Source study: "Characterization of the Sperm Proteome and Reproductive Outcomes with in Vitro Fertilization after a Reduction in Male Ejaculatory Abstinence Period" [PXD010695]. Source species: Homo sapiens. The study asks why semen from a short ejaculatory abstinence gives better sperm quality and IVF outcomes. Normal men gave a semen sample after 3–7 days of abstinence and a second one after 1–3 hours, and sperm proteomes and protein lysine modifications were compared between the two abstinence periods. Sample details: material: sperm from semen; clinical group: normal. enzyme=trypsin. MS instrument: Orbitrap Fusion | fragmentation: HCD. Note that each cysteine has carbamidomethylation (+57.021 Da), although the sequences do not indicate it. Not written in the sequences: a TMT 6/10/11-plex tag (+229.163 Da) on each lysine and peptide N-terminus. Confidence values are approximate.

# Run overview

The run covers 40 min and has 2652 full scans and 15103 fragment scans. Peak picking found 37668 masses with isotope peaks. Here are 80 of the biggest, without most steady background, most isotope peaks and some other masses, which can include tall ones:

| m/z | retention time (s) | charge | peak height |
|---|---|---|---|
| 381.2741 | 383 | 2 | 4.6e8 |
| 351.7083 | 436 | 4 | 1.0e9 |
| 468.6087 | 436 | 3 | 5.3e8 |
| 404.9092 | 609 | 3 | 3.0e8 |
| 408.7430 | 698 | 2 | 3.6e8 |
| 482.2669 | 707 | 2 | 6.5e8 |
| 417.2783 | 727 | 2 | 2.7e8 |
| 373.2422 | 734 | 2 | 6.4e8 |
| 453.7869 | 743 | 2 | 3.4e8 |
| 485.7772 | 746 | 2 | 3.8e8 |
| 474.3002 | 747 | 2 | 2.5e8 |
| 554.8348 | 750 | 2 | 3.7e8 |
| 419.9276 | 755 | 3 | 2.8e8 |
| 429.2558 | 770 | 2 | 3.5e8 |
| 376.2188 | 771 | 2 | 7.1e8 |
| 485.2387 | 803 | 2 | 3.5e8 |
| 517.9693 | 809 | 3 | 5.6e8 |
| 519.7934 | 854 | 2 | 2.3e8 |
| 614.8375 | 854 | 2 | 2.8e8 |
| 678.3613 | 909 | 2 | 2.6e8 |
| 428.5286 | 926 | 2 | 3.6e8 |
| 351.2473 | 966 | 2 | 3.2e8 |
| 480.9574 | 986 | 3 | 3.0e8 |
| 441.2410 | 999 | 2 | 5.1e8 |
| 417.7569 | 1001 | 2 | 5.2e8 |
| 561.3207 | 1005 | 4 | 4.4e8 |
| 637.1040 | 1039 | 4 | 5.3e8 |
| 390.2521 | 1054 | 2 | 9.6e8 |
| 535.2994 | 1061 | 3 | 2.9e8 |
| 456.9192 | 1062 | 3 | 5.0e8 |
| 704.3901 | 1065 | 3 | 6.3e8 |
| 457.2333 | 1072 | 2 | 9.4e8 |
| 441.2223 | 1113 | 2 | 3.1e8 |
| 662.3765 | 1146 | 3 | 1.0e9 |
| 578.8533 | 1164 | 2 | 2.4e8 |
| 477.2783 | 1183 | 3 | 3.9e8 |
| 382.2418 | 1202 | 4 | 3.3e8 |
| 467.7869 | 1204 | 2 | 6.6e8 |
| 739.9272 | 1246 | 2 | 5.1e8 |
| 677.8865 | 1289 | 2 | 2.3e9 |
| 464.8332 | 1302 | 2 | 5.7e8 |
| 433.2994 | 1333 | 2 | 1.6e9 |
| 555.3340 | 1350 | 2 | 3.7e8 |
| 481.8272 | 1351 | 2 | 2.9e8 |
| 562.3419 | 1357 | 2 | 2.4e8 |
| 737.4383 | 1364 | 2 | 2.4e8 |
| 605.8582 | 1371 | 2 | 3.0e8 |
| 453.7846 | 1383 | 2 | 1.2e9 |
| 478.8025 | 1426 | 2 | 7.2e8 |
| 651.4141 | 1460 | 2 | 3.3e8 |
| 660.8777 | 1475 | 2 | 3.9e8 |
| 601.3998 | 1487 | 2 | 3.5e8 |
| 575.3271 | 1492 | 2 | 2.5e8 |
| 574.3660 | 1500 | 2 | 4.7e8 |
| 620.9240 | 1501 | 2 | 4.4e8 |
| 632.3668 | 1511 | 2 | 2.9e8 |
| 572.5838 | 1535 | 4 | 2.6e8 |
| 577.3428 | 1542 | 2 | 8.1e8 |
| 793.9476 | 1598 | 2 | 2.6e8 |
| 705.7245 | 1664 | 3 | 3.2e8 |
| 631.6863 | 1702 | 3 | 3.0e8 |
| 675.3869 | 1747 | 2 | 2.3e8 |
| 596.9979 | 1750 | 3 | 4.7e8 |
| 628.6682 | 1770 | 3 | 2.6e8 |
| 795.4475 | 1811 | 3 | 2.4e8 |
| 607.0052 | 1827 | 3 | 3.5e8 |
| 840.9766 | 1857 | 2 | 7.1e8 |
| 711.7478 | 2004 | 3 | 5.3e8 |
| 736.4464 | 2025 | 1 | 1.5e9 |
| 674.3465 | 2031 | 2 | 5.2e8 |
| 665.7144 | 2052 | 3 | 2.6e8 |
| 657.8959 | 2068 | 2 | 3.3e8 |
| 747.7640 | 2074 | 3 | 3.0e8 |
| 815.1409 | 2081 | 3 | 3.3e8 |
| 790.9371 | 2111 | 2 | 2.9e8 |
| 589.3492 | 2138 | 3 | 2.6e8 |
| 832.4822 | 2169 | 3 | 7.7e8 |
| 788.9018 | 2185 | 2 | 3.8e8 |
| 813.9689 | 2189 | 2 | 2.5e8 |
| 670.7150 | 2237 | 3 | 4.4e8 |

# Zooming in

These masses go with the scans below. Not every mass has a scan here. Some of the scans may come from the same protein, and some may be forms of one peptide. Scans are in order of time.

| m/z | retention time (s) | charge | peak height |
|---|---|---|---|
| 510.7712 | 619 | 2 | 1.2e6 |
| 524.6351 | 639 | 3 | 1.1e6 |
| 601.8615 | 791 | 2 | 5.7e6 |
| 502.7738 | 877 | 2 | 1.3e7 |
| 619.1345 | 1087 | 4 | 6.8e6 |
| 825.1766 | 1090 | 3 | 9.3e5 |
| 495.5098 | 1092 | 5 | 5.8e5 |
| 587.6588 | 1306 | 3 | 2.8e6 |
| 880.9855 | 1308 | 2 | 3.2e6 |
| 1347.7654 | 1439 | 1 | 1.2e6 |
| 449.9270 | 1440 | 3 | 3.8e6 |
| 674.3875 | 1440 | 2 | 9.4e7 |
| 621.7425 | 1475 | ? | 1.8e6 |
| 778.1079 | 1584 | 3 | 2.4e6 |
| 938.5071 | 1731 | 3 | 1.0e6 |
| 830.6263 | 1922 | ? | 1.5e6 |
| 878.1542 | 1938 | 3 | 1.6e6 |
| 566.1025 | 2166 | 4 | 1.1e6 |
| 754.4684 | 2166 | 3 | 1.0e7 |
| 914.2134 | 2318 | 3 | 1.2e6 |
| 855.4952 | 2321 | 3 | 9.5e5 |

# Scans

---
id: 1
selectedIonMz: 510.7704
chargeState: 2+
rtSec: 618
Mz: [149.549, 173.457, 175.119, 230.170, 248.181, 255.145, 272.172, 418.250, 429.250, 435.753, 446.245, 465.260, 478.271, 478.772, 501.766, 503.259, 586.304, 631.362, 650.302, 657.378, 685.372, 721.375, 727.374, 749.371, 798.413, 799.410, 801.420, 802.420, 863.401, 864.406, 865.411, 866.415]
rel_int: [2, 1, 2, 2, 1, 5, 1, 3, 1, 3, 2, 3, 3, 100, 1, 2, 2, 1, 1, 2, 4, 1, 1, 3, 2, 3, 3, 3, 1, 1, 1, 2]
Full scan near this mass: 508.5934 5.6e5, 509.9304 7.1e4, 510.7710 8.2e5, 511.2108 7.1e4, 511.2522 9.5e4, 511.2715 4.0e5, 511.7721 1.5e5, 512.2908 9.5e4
Hits: {"SEM[Oxidation]GVPR": 0.90}
From: Testis-expressed basic protein 1 (TSBP1, Q5SRN2)
Peak labels: parent-CH4SO^2 (478.77) | y2-NH3 (255.15) | b5-CH4SO (685.37) | a2 (418.25) | b5 (749.37) | cleaved tag (230.17) | b4-CH4SO (586.30) | y1 (175.12) | b2 (446.25) | b4 (650.30) | a5 (721.38) | y2 (272.17) | parent-H2O^2 (501.77)

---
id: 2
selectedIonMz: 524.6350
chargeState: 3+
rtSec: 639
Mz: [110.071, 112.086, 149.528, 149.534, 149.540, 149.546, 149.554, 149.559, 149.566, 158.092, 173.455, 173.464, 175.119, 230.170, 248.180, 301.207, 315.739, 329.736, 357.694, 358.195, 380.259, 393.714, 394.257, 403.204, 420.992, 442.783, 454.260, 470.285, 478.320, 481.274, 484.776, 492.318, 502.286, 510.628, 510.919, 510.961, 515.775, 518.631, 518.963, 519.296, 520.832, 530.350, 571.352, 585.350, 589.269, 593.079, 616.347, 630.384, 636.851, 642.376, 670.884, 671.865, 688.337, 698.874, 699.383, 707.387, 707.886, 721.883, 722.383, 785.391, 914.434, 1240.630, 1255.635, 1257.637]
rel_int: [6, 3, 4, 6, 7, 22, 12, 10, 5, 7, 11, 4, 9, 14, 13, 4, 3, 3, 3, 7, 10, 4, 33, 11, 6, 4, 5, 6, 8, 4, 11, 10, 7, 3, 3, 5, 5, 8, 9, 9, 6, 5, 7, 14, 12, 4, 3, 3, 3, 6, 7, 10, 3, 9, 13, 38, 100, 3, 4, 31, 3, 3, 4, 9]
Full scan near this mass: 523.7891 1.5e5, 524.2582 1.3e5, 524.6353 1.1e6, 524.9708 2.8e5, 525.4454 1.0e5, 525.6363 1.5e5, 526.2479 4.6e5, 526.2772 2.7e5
Hits: unassigned

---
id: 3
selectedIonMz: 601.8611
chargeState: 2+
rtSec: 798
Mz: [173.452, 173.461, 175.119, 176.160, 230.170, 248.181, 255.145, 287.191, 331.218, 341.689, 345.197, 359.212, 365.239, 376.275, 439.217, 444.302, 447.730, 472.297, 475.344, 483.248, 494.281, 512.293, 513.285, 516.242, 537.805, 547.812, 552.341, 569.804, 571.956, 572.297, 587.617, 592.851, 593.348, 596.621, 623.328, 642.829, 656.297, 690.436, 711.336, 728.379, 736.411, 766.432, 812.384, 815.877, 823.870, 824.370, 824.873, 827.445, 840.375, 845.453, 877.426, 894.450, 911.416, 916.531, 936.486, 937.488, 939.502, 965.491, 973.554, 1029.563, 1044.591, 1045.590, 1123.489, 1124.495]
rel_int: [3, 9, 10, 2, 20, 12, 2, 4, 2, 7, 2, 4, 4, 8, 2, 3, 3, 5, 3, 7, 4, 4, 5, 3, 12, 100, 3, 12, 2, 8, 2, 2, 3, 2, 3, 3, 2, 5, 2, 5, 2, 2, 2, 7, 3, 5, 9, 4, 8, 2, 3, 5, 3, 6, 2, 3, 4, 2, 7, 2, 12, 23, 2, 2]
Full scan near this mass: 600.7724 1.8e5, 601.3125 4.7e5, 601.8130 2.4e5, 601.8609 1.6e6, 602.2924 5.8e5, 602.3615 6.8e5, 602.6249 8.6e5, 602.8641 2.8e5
Hits: no reliable match

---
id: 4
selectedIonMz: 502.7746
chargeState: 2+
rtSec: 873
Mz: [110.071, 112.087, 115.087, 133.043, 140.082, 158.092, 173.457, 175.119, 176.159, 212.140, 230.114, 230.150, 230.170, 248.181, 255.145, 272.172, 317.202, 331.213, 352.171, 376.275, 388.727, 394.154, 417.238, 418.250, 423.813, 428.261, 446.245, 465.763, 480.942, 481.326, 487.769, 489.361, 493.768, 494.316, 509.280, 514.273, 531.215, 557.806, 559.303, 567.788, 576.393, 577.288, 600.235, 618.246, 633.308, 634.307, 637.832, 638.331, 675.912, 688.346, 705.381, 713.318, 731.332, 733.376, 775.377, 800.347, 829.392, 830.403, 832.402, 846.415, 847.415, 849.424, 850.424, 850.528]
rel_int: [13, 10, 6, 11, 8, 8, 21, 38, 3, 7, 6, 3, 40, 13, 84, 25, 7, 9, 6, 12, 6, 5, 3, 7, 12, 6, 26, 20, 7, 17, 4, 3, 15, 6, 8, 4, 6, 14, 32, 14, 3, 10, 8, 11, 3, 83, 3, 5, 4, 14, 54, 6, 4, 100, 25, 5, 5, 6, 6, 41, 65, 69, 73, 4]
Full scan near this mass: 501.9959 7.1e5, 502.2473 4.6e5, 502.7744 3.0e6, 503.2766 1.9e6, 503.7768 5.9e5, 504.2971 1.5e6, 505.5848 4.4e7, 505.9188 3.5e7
Against scan 1, the neutral mass is about 15.99 Da lighter. Recurring here: that scan's b2, y1 and y2. Shifted by that mass: that scan's b4 to 634.31, b5 to 733.38.
Hits: {"SEMGVPR": 0.99}
From: Testis-expressed basic protein 1 (TSBP1, Q5SRN2)
Peak labels: b5 (733.38) | y2-NH3 (255.15) | b4 (634.31) | a5 (705.38) | cleaved tag (230.17) | y1 (175.12) | y5 (559.30) | b2 (446.25) | y2 (272.17) | parent-H2O^2 (493.77) | y6 (688.35) | b3 (577.29) | Imm-R-NH3 (112.09) | y1-NH3 (158.09) | a2 (418.25) | b1 (317.20) | y4 (428.26)

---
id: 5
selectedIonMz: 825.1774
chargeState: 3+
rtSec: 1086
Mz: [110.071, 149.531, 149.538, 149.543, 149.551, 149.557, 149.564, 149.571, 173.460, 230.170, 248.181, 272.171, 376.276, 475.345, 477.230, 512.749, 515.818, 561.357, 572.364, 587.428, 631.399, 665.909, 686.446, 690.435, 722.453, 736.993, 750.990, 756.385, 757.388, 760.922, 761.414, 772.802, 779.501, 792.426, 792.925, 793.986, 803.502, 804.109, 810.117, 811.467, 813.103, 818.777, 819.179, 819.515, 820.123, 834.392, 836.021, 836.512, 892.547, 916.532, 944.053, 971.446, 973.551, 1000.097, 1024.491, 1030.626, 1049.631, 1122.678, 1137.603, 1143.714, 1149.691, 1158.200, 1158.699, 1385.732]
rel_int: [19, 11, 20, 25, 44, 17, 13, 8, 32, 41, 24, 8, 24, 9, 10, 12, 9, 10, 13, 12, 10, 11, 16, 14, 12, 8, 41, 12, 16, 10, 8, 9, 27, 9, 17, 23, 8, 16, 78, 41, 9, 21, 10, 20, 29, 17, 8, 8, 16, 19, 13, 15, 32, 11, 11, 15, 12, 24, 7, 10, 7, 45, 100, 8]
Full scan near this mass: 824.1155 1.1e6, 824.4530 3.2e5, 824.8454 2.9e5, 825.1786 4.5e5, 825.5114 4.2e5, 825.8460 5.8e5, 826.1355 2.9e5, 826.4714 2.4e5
Hits: {"KSEAGVLKGPESQVK": 0.99}
From: Testis-expressed basic protein 1 (TSBP1, Q5SRN2)
Peak labels: b8^2 (750.99) | cleaved tag (230.17) | y7 (973.55) | b9^2 (779.50) | y1 (376.28) | parent-H2O^3 13C (819.52) | y6 (916.53) | b11^2 (892.55) | b6 (1030.63) | y4 (690.44) | b7^2 (572.36) | y14^2 (944.05) | y9^2 (722.45) | b1 (587.43) | b14^2 (1049.63) | b13^2 (1000.10) | y8^2 (665.91) | b7 (1143.71) | parent-H2O^3 (819.18) | b6^2 (515.82) | y2 (475.35) | y12^2 (836.02) | b3 (803.50)

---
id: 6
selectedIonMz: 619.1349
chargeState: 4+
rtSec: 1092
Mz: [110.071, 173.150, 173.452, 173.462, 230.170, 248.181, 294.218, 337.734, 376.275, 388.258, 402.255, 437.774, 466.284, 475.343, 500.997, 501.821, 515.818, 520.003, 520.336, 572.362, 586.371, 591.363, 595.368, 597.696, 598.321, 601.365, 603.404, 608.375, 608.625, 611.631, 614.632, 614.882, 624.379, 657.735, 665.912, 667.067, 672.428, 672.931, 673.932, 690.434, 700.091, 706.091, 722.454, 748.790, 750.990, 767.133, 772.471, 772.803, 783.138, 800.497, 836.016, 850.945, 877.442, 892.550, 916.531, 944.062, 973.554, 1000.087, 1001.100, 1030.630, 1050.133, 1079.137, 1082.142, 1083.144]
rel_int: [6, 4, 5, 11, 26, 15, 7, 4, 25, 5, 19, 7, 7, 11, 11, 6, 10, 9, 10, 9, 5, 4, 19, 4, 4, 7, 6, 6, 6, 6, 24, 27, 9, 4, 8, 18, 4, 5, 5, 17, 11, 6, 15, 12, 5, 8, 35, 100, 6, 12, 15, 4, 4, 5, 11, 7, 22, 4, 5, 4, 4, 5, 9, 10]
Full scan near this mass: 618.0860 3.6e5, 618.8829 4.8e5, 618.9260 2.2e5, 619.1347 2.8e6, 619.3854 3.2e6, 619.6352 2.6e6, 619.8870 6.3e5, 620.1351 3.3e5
Same neutral mass as scan 5, at another charge and at about the same time. Shared peaks include that scan's y2, y4, y6, y7, y8^2, y9^2, y12^2 and y14^2.
Hits: {"KSEAGVLKGPESQVK": 0.99}
From: Testis-expressed basic protein 1 (TSBP1, Q5SRN2)
Peak labels: parent-NH3^4 (614.88) | cleaved tag (230.17) | y1 (376.28) | parent-H2O^4 (614.63) | y7 (973.55) | b11^3 (595.37) | b3^2 (402.26) | b13^3 (667.07) | y4 (690.43) | y12^2 (836.02) | y9^2 (722.45) | y11^2 (800.50) | b8^3 (501.00) | b14^3 (700.09) | y2 (475.34) | y6 (916.53) | b6^2 (515.82) | b9^3 13C (520.34) | b9^3 (520.00) | b7^2 (572.36) | b12^3 (624.38) | y8^2 (665.91) | b5^2 (466.28) | y14^2 (944.06) | b1^2 (294.22) | b4^2 (437.77) | y3 (603.40) | b11^2 (892.55) | y3-NH3 (586.37) | b8^2 (750.99) | y4-H2O (672.43) | b13^2 (1000.09) | b6 (1030.63) | b2^2 (337.73)

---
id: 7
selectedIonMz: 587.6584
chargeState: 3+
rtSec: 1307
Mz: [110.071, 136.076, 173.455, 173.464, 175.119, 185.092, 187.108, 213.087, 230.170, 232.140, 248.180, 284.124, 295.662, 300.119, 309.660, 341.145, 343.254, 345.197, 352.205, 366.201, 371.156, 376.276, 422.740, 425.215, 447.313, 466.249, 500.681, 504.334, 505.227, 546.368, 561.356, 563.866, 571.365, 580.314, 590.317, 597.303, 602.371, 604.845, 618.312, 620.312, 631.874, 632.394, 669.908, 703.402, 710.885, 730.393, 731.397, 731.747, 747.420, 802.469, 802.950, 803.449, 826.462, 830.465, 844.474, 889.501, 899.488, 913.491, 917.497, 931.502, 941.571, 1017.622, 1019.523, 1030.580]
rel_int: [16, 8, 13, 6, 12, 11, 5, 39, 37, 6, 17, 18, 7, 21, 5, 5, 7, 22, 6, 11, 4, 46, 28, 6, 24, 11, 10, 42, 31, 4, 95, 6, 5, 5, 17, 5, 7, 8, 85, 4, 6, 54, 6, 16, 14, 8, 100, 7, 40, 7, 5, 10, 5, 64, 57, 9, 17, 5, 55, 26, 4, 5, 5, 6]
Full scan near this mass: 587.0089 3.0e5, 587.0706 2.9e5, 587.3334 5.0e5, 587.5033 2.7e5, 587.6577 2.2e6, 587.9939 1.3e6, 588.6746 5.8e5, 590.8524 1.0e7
Hits: {"N[Deamidated]CIIVSPDAGGAK": 0.99}
From: Ribose-phosphate pyrophosphokinase 2 (PRPS2, P11908) (or a close relative)
Peak labels: b4 (731.40) | y4 (561.36) | b3 (618.31) | b5 (830.47) | y7 (844.47) | b6 (917.50) | y5 (632.39) | y1 (376.28) | y3 (504.33) | y6 (747.42) | internal-PD (213.09) | cleaved tag (230.17) | b2 (505.23) | y7^2 (422.74) | y8 (931.50) | y2 (447.31) | b1 (345.20) | internal-SPD (300.12) | internal-PDA (284.12) | b6-H2O (899.49) | a3 (590.32) | a4 (703.40) | internal-SP (185.09) | a6 (889.50) | y6-NH3 (730.39) | a5 (802.47) | y9 (1030.58) | internal-VS (187.11) | y7-H2O (826.46) | internal-PDAG (341.15) | y8-H2O (913.49) | internal-SPDA (371.16)

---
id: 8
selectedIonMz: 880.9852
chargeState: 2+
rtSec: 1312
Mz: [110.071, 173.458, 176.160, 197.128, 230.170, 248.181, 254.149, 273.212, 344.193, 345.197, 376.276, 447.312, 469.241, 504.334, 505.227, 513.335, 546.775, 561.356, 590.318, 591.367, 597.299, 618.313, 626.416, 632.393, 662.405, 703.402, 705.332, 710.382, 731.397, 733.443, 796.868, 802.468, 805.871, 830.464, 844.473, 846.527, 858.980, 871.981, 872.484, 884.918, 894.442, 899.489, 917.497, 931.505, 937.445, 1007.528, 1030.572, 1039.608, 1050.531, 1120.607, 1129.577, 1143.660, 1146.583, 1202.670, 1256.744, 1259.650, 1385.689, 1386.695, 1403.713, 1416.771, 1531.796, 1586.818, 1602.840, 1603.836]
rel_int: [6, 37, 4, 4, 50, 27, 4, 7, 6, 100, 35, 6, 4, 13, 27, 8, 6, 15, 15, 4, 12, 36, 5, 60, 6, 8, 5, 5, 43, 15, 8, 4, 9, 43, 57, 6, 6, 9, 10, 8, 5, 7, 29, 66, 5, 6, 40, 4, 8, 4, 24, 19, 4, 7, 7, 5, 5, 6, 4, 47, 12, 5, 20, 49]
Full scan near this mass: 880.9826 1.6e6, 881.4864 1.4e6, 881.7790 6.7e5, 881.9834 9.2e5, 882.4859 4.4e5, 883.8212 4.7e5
Same neutral mass as scan 7, at another charge and at about the same time. Recurring here: scan 7's y1, y2, y3, y4, y5, y7, y8 and y9.
Hits: {"N[Deamidated]CIIVSPDAGGAK": 0.99}
From: Ribose-phosphate pyrophosphokinase 2 (PRPS2, P11908) (or a close relative)
Peak labels: b1 (345.20) | y8 (931.51) | y5 (632.39) | y7 (844.47) | cleaved tag (230.17) | y12 (1416.77) | b4 (731.40) | b5 (830.46) | y9 (1030.57) | b3 (618.31) | y1 (376.28) | b6 (917.50) | b2 (505.23) | b8 (1129.58) | y10 (1143.66) | y4 (561.36) | a3 (590.32) | y3 (504.33) | parent-H2O^2 13C (872.48) | parent-H2O^2 (871.98) | a4 (703.40) | y11 (1256.74) | b6-H2O (899.49) | y2 (447.31) | b12 13C (1386.70) | b12 (1385.69) | a5 (802.47)

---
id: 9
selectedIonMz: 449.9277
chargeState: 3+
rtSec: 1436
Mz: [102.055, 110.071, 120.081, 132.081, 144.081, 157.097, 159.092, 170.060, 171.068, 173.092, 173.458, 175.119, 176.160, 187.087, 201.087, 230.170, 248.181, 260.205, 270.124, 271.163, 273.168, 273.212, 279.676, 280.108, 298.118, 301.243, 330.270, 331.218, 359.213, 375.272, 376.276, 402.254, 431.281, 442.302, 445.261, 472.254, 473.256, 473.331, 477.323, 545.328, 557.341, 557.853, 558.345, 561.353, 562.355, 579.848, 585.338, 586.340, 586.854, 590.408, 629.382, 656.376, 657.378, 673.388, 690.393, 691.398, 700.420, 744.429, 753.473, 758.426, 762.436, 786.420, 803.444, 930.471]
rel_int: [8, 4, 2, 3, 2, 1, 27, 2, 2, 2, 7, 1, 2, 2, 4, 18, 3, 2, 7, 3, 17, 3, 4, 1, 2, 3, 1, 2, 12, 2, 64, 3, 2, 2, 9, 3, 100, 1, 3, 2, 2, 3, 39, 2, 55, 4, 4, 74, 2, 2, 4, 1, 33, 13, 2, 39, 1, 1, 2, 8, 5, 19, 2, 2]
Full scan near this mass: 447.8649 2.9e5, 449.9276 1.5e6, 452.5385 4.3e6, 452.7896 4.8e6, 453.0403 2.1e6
Hits: {"ENIAEWK": 0.99}
From: Ribose-phosphate pyrophosphokinase 2 (PRPS2, P11908)
Peak labels: b2 (473.26) | b3 (586.34) | y1 (376.28) | y2 (562.36) | a3 (558.35) | y3 (691.40) | b4 (657.38) | Imm-W (159.09) | b5 (786.42) | cleaved tag (230.17) | y2-NH3^2 (273.17) | y3-H2O (673.39) | b1 (359.21) | a2 (445.26) | a5 (758.43) | Imm-E (102.06) | y4 (762.44) | internal-AE (201.09) | a4 (629.38) | a1 (331.22) | internal-AE-CO (173.09) | y2-NH3 (545.33) | y4-H2O (744.43)

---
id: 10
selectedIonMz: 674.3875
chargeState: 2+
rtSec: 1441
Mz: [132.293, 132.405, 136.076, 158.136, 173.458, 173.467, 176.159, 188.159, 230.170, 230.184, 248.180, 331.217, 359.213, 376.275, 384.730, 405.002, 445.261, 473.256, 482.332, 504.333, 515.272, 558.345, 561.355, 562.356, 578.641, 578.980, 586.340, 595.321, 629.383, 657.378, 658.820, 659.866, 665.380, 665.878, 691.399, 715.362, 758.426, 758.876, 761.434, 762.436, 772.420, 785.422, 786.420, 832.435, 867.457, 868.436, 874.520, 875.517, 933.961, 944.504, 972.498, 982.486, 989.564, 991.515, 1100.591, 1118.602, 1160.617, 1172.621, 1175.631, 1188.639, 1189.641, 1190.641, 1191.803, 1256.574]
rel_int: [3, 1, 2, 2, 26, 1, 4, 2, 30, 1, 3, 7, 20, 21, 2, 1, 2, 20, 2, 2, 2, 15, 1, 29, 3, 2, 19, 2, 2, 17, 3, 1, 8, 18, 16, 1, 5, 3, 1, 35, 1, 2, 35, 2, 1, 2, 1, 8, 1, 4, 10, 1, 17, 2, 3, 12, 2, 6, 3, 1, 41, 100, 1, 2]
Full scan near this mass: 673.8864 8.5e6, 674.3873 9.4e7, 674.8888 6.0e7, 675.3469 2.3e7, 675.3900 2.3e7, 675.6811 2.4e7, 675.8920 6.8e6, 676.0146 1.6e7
Same neutral mass as scan 9, in a different charge state and at about the same time. The peaks in common include scan 9's b2, b3, b4, b5, y1, y2, y3 and y4.
Hits: {"ENIAEWK": 0.99}
From: Ribose-phosphate pyrophosphokinase 2 (PRPS2, P11908)
Peak labels: y4 (762.44) | b5 (786.42) | cleaved tag (230.17) | y2 (562.36) | y1 (376.28) | b2 (473.26) | b1 (359.21) | b3 (586.34) | parent-NH3^2 (665.88) | b4 (657.38) | y6 (989.56) | y3 (691.40) | a3 (558.35) | b6 (972.50) | parent-H2O^2 (665.38) | y5 (875.52) | a1 (331.22) | a5 (758.43) | a6 (944.50) | a4 (629.38) | a2 (445.26)

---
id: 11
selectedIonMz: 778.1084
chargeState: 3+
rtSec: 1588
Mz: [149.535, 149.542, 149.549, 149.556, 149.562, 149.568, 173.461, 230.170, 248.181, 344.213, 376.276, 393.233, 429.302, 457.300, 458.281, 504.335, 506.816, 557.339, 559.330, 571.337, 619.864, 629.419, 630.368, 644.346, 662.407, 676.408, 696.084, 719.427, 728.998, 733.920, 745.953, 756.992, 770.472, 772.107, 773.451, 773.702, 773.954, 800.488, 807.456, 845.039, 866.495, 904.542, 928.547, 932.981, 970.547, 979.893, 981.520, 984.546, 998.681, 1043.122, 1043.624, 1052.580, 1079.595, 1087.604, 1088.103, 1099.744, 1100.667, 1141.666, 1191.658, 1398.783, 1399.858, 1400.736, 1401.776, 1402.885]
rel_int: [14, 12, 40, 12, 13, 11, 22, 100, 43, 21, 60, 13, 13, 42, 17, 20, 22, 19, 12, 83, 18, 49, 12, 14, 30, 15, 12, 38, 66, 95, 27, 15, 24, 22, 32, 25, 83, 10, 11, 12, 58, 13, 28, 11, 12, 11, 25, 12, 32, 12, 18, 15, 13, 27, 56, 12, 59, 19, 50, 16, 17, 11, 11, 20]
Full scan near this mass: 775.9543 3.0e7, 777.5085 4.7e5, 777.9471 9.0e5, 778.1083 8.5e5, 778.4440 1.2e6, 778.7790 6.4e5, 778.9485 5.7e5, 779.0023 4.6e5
Hits: {"YYKVEPLDFGGTQK": 0.99}
From: Beta-hexosaminidase subunit beta (HEXB, P07686)
Peak labels: cleaved tag (230.17) | b8^2 (733.92) | b5^2 (571.34) | y1 (376.28) | y6 (866.50) | y9 (1191.66) | y5 (719.43) | y4 (662.41) | y7 (981.52) | b4^2 (506.82) | parent-H2O^3 (772.11) | y2 (504.34) | b5 (1141.67) | b6^2 (619.86) | b7^2 (676.41) | b1 (393.23) | y13^2 (970.55) | b9^2 (807.46)

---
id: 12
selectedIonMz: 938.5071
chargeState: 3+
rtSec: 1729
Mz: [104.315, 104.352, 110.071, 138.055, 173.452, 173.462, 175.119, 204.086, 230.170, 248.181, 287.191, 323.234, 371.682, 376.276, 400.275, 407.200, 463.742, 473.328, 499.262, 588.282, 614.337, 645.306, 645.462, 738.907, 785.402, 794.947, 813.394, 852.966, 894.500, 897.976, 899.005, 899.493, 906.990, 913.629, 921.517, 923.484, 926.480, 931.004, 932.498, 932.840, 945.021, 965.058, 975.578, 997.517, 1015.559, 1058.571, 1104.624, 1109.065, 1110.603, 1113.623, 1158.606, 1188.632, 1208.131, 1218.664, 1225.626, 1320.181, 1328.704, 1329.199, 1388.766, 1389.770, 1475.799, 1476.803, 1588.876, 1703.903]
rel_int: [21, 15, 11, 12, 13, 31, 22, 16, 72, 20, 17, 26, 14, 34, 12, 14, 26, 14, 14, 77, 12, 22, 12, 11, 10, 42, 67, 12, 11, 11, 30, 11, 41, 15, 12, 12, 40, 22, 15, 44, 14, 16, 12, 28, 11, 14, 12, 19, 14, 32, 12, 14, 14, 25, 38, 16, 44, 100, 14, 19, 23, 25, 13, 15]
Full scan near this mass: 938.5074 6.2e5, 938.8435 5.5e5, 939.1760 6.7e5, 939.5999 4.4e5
Hits: {"GGEDGPAIAIDLSGINETNDLKR": 0.99}
From: Plastin-1 (PLS1, Q14651)
Peak labels: b4 (588.28) | cleaved tag (230.17) | b7 (813.39) | parent-NH3^3 (932.84) | y12^2 (794.95) | b8 (926.48) | b11 (1225.63) | y19^2 (1113.62) | b9 (997.52) | y3^2 (323.23) | y8 (1218.66) | y11 13C (1476.80) | y11 (1475.80) | b5 (645.31) | y1 (175.12) | y10 13C (1389.77) | b1 (287.19) | parent-H2O^3 (932.50) | y13 (1703.90) | y10 (1388.77) | b10 (1110.60) | y12 (1588.88) | y3 (645.46) | y7 (1104.62) | y6 (975.58) | a7 (785.40)

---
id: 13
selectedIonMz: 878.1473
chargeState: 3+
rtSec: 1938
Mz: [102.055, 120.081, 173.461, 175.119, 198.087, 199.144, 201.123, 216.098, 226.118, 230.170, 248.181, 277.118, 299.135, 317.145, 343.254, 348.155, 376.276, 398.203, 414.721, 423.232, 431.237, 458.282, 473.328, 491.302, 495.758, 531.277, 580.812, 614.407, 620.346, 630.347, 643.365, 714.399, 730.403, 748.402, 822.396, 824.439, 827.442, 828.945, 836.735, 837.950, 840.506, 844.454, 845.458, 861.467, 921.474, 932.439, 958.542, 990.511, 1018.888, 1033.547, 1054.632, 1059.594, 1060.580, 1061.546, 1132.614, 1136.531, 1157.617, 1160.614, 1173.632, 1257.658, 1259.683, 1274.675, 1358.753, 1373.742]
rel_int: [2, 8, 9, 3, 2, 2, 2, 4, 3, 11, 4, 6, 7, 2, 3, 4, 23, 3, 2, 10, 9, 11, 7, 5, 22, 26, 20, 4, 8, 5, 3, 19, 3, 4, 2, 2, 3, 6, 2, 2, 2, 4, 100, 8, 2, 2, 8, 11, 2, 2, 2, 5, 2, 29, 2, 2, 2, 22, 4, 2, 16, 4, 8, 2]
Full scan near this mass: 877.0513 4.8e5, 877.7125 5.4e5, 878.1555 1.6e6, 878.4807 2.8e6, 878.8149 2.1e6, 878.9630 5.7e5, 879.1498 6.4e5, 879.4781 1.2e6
Hits: {"IN[Deamidated]NAAFEAVVVTNTIPQEDK": 0.95}
From: Ribose-phosphate pyrophosphokinase 2 (PRPS2, P11908)
Peak labels: y5 (845.46) | b8 (1061.55) | y1 (376.28) | b9 (1160.61) | b5 (714.40) | b10 (1259.68) | cleaved tag (230.17) | b2 (458.28) | b7 (990.51) | y5^2 (423.23) | b11 (1358.75) | y6 (958.54) | y3 (620.35) | Imm-F (120.08) | b6 (861.47) | internal-TNT-H2O (299.14) | internal-FE (277.12) | y2 (491.30) | y7 (1059.59) | y4 (748.40) | internal-AFE (348.16) | y9 (1274.68) | y8 (1173.63) | internal-TN (216.10) | b4 (643.37) | internal-PQ (226.12) | y5-H2O (827.44) | b1 (343.25) | internal-TN-H2O (198.09) | y10 (1373.74) | y9-NH3 (1257.66) | internal-TNT (317.15) | Imm-E (102.06) | a8 (1033.55) | internal-VV (199.14) | internal-VT (201.12) | y5-NH3^2 (414.72) | a9 (1132.61)

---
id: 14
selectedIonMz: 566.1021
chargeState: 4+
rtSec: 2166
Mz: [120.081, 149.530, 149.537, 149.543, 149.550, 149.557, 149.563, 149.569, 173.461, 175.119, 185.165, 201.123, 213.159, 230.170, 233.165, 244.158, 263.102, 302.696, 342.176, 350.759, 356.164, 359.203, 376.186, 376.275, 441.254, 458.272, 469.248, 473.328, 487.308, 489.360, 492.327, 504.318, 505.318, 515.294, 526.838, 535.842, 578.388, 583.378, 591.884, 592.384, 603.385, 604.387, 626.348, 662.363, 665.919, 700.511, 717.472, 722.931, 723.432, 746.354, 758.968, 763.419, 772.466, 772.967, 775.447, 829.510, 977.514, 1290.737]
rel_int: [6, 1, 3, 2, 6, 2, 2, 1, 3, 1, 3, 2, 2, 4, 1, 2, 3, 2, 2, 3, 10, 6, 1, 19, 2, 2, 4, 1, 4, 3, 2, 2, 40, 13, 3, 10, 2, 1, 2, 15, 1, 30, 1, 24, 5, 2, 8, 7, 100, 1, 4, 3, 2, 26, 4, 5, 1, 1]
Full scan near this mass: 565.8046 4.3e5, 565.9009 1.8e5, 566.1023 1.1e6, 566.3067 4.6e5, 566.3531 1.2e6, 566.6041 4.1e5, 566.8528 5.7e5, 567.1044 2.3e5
Hits: {"LKPWSLFDVLVEK": 0.99}
From: SRSF protein kinase 2 (SRPK2, P78362)
Peak labels: b8^2 (723.43) | y2 (505.32) | y3 (604.39) | b9^2 (772.97) | y1 (376.28) | b6^2 (592.38) | b5^2 (535.84) | y4 (717.47) | Imm-F (120.08) | b10^2 (829.51) | b7^2 (665.92) | y2-H2O (487.31) | cleaved tag (230.17) | internal-FD (263.10) | b5-H2O^2 (526.84) | internal-VL-CO (185.17) | b2^2 (350.76) | b4^2 (492.33) | b2 (700.51) | y2-H2O^2 (244.16) | internal-VL (213.16) | internal-SL (201.12) | y3^2 (302.70) | internal-PWSLFD (746.35) | b6-H2O^2 (583.38) | internal-LFD (376.19)

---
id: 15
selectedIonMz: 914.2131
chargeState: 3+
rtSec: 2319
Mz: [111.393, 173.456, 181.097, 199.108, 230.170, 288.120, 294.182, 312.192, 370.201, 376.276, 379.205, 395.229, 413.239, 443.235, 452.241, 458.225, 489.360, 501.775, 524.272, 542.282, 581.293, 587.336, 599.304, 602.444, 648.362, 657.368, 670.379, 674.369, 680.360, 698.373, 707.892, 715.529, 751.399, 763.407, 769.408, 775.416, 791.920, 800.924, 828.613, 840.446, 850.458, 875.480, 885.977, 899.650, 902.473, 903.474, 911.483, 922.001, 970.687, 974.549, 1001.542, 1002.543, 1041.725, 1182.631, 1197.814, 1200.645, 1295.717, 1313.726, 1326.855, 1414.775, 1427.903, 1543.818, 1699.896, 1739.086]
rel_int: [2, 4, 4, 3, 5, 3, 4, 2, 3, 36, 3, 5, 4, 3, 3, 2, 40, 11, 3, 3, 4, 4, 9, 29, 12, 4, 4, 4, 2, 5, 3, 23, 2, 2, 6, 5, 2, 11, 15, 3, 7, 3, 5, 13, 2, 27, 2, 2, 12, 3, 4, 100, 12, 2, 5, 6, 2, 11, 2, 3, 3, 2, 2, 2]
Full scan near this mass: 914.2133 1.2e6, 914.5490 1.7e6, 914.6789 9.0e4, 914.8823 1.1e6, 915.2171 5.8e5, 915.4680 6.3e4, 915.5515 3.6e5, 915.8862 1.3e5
Hits: {"AASQSTQVPTITEGVAAALLLLK": 0.99}
From: Stalled ribosome sensor GCN1 (GCN1, Q92616)
Peak labels: b8 (1002.54) | y2 (489.36) | y1 (376.28) | y3 (602.44) | b7 (903.47) | y4 (715.53) | y5 (828.61) | y6 (899.65) | y7 (970.69) | y8 (1041.73) | b11 (1313.73) | internal-PTITEG (599.30) | b10 (1200.65) | b6 (775.42) | cleaved tag (230.17) | y10 (1197.81) | b4 (587.34) | b5 (674.37) | internal-PTI-H2O (294.18) | internal-PT-H2O (181.10) | internal-PTIT (413.24) | internal-PTITE (542.28) | b12 (1414.78) | y12 (1427.90) | internal-TEG (288.12) | internal-PT (199.11) | a8 (974.55) | a7 (875.48) | y11 (1326.86) | y15 (1739.09) | b10-H2O (1182.63) | internal-PTI (312.19) | b11-H2O (1295.72) | b13 (1543.82) | b15 (1699.90)

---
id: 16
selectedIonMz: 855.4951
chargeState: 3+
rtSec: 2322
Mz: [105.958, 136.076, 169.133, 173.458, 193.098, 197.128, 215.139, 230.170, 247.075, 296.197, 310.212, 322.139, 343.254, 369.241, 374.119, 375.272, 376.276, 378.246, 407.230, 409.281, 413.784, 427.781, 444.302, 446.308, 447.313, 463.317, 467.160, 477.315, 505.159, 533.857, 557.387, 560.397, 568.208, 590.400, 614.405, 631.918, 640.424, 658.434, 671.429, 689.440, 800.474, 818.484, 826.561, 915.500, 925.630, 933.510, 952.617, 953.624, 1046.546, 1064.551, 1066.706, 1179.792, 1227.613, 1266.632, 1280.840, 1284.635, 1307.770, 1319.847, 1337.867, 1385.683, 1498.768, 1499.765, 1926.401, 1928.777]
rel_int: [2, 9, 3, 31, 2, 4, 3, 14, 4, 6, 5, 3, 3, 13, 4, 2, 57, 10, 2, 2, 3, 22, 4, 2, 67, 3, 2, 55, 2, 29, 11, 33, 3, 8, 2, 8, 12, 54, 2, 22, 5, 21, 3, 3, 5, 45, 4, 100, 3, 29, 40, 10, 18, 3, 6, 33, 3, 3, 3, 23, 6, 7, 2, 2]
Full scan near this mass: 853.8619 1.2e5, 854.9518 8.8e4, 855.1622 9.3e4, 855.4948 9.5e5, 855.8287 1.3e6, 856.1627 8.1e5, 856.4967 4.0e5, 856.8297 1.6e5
Hits: {"ITLTPVVILTGYMDEELAK": 0.99}
From: Testis-expressed basic protein 1 (TSBP1, Q5SRN2)
Peak labels: b7 (953.62) | y2 (447.31) | y1 (376.28) | b4 (658.43) | y6 (933.51) | b8 (1066.71) | y9 (1284.64) | y3 (560.40) | y7 (1064.55) | y10 (1385.68) | y4 (689.44) | y5 (818.48) | y8 (1227.61) | cleaved tag (230.17) | b4-H2O (640.42) | b3 (557.39) | b9 (1179.79) | Imm-Y (136.08) | y11 13C (1499.77) | b10 (1280.84) | y11 (1498.77) | internal-PVV (296.20) | y5-H2O (800.47) | a7 (925.63) | internal-DEE (374.12) | internal-PV (197.13) | b2 (444.30) | internal-MD (247.08) | internal-TGY (322.14) | internal-PV-CO (169.13) | y6-H2O (915.50) | y9-H2O (1266.63) | b1 (343.25) | y7-H2O (1046.55) | b11 (1337.87) | internal-TL (215.14) | b11-H2O (1319.85) | internal-MDEE (505.16) | y4-H2O (671.43) | internal-PVVI (409.28) | internal-GYMD (467.16)

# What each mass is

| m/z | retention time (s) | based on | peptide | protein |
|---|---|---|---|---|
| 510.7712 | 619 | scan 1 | SEM[Oxidation]GVPR | TSBP1 |
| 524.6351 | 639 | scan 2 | unlabelled | - |
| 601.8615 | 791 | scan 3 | unlabelled | - |
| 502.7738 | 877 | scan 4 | SEMGVPR | TSBP1 |
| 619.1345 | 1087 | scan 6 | KSEAGVLKGPESQVK | TSBP1 |
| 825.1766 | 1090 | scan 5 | KSEAGVLKGPESQVK | TSBP1 |
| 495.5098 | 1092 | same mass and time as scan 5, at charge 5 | KSEAGVLKGPESQVK | TSBP1 |
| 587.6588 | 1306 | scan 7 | N[Deamidated]CIIVSPDAGGAK | PRPS2 (or a close relative) |
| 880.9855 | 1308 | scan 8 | N[Deamidated]CIIVSPDAGGAK | PRPS2 (or a close relative) |
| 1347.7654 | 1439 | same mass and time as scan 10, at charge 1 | ENIAEWK | PRPS2 |
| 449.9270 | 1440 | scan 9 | ENIAEWK | PRPS2 |
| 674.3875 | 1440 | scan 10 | ENIAEWK | PRPS2 |
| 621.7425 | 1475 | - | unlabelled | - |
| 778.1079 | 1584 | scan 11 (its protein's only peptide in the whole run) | YYKVEPLDFGGTQK | HEXB (rests on one peptide) |
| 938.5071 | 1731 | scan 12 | GGEDGPAIAIDLSGINETNDLKR | PLS1 |
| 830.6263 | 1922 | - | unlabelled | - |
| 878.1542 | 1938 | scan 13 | IN[Deamidated]NAAFEAVVVTNTIPQEDK | PRPS2 |
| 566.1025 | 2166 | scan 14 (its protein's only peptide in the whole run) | LKPWSLFDVLVEK | SRPK2 (rests on one peptide) |
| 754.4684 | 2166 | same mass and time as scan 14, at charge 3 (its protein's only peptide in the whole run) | LKPWSLFDVLVEK | SRPK2 (rests on one peptide) |
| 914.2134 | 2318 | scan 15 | AASQSTQVPTITEGVAAALLLLK | GCN1 |
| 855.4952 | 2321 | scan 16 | ITLTPVVILTGYMDEELAK | TSBP1 |

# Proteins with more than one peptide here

- Scans 1, 4, 5, 6 and 16: 3 peptides of Testis-expressed basic protein 1 (TSBP1, Q5SRN2). These scans cover residues 207-225, 371-377 and 445-459 of its 563 residues.
- Scans 7, 8, 9, 10 and 13: 3 peptides of Ribose-phosphate pyrophosphokinase 2 (PRPS2, P11908). These scans cover residues 157-176 and 261-280 of its 318 residues. 1 of the peptides could also come from a close relative.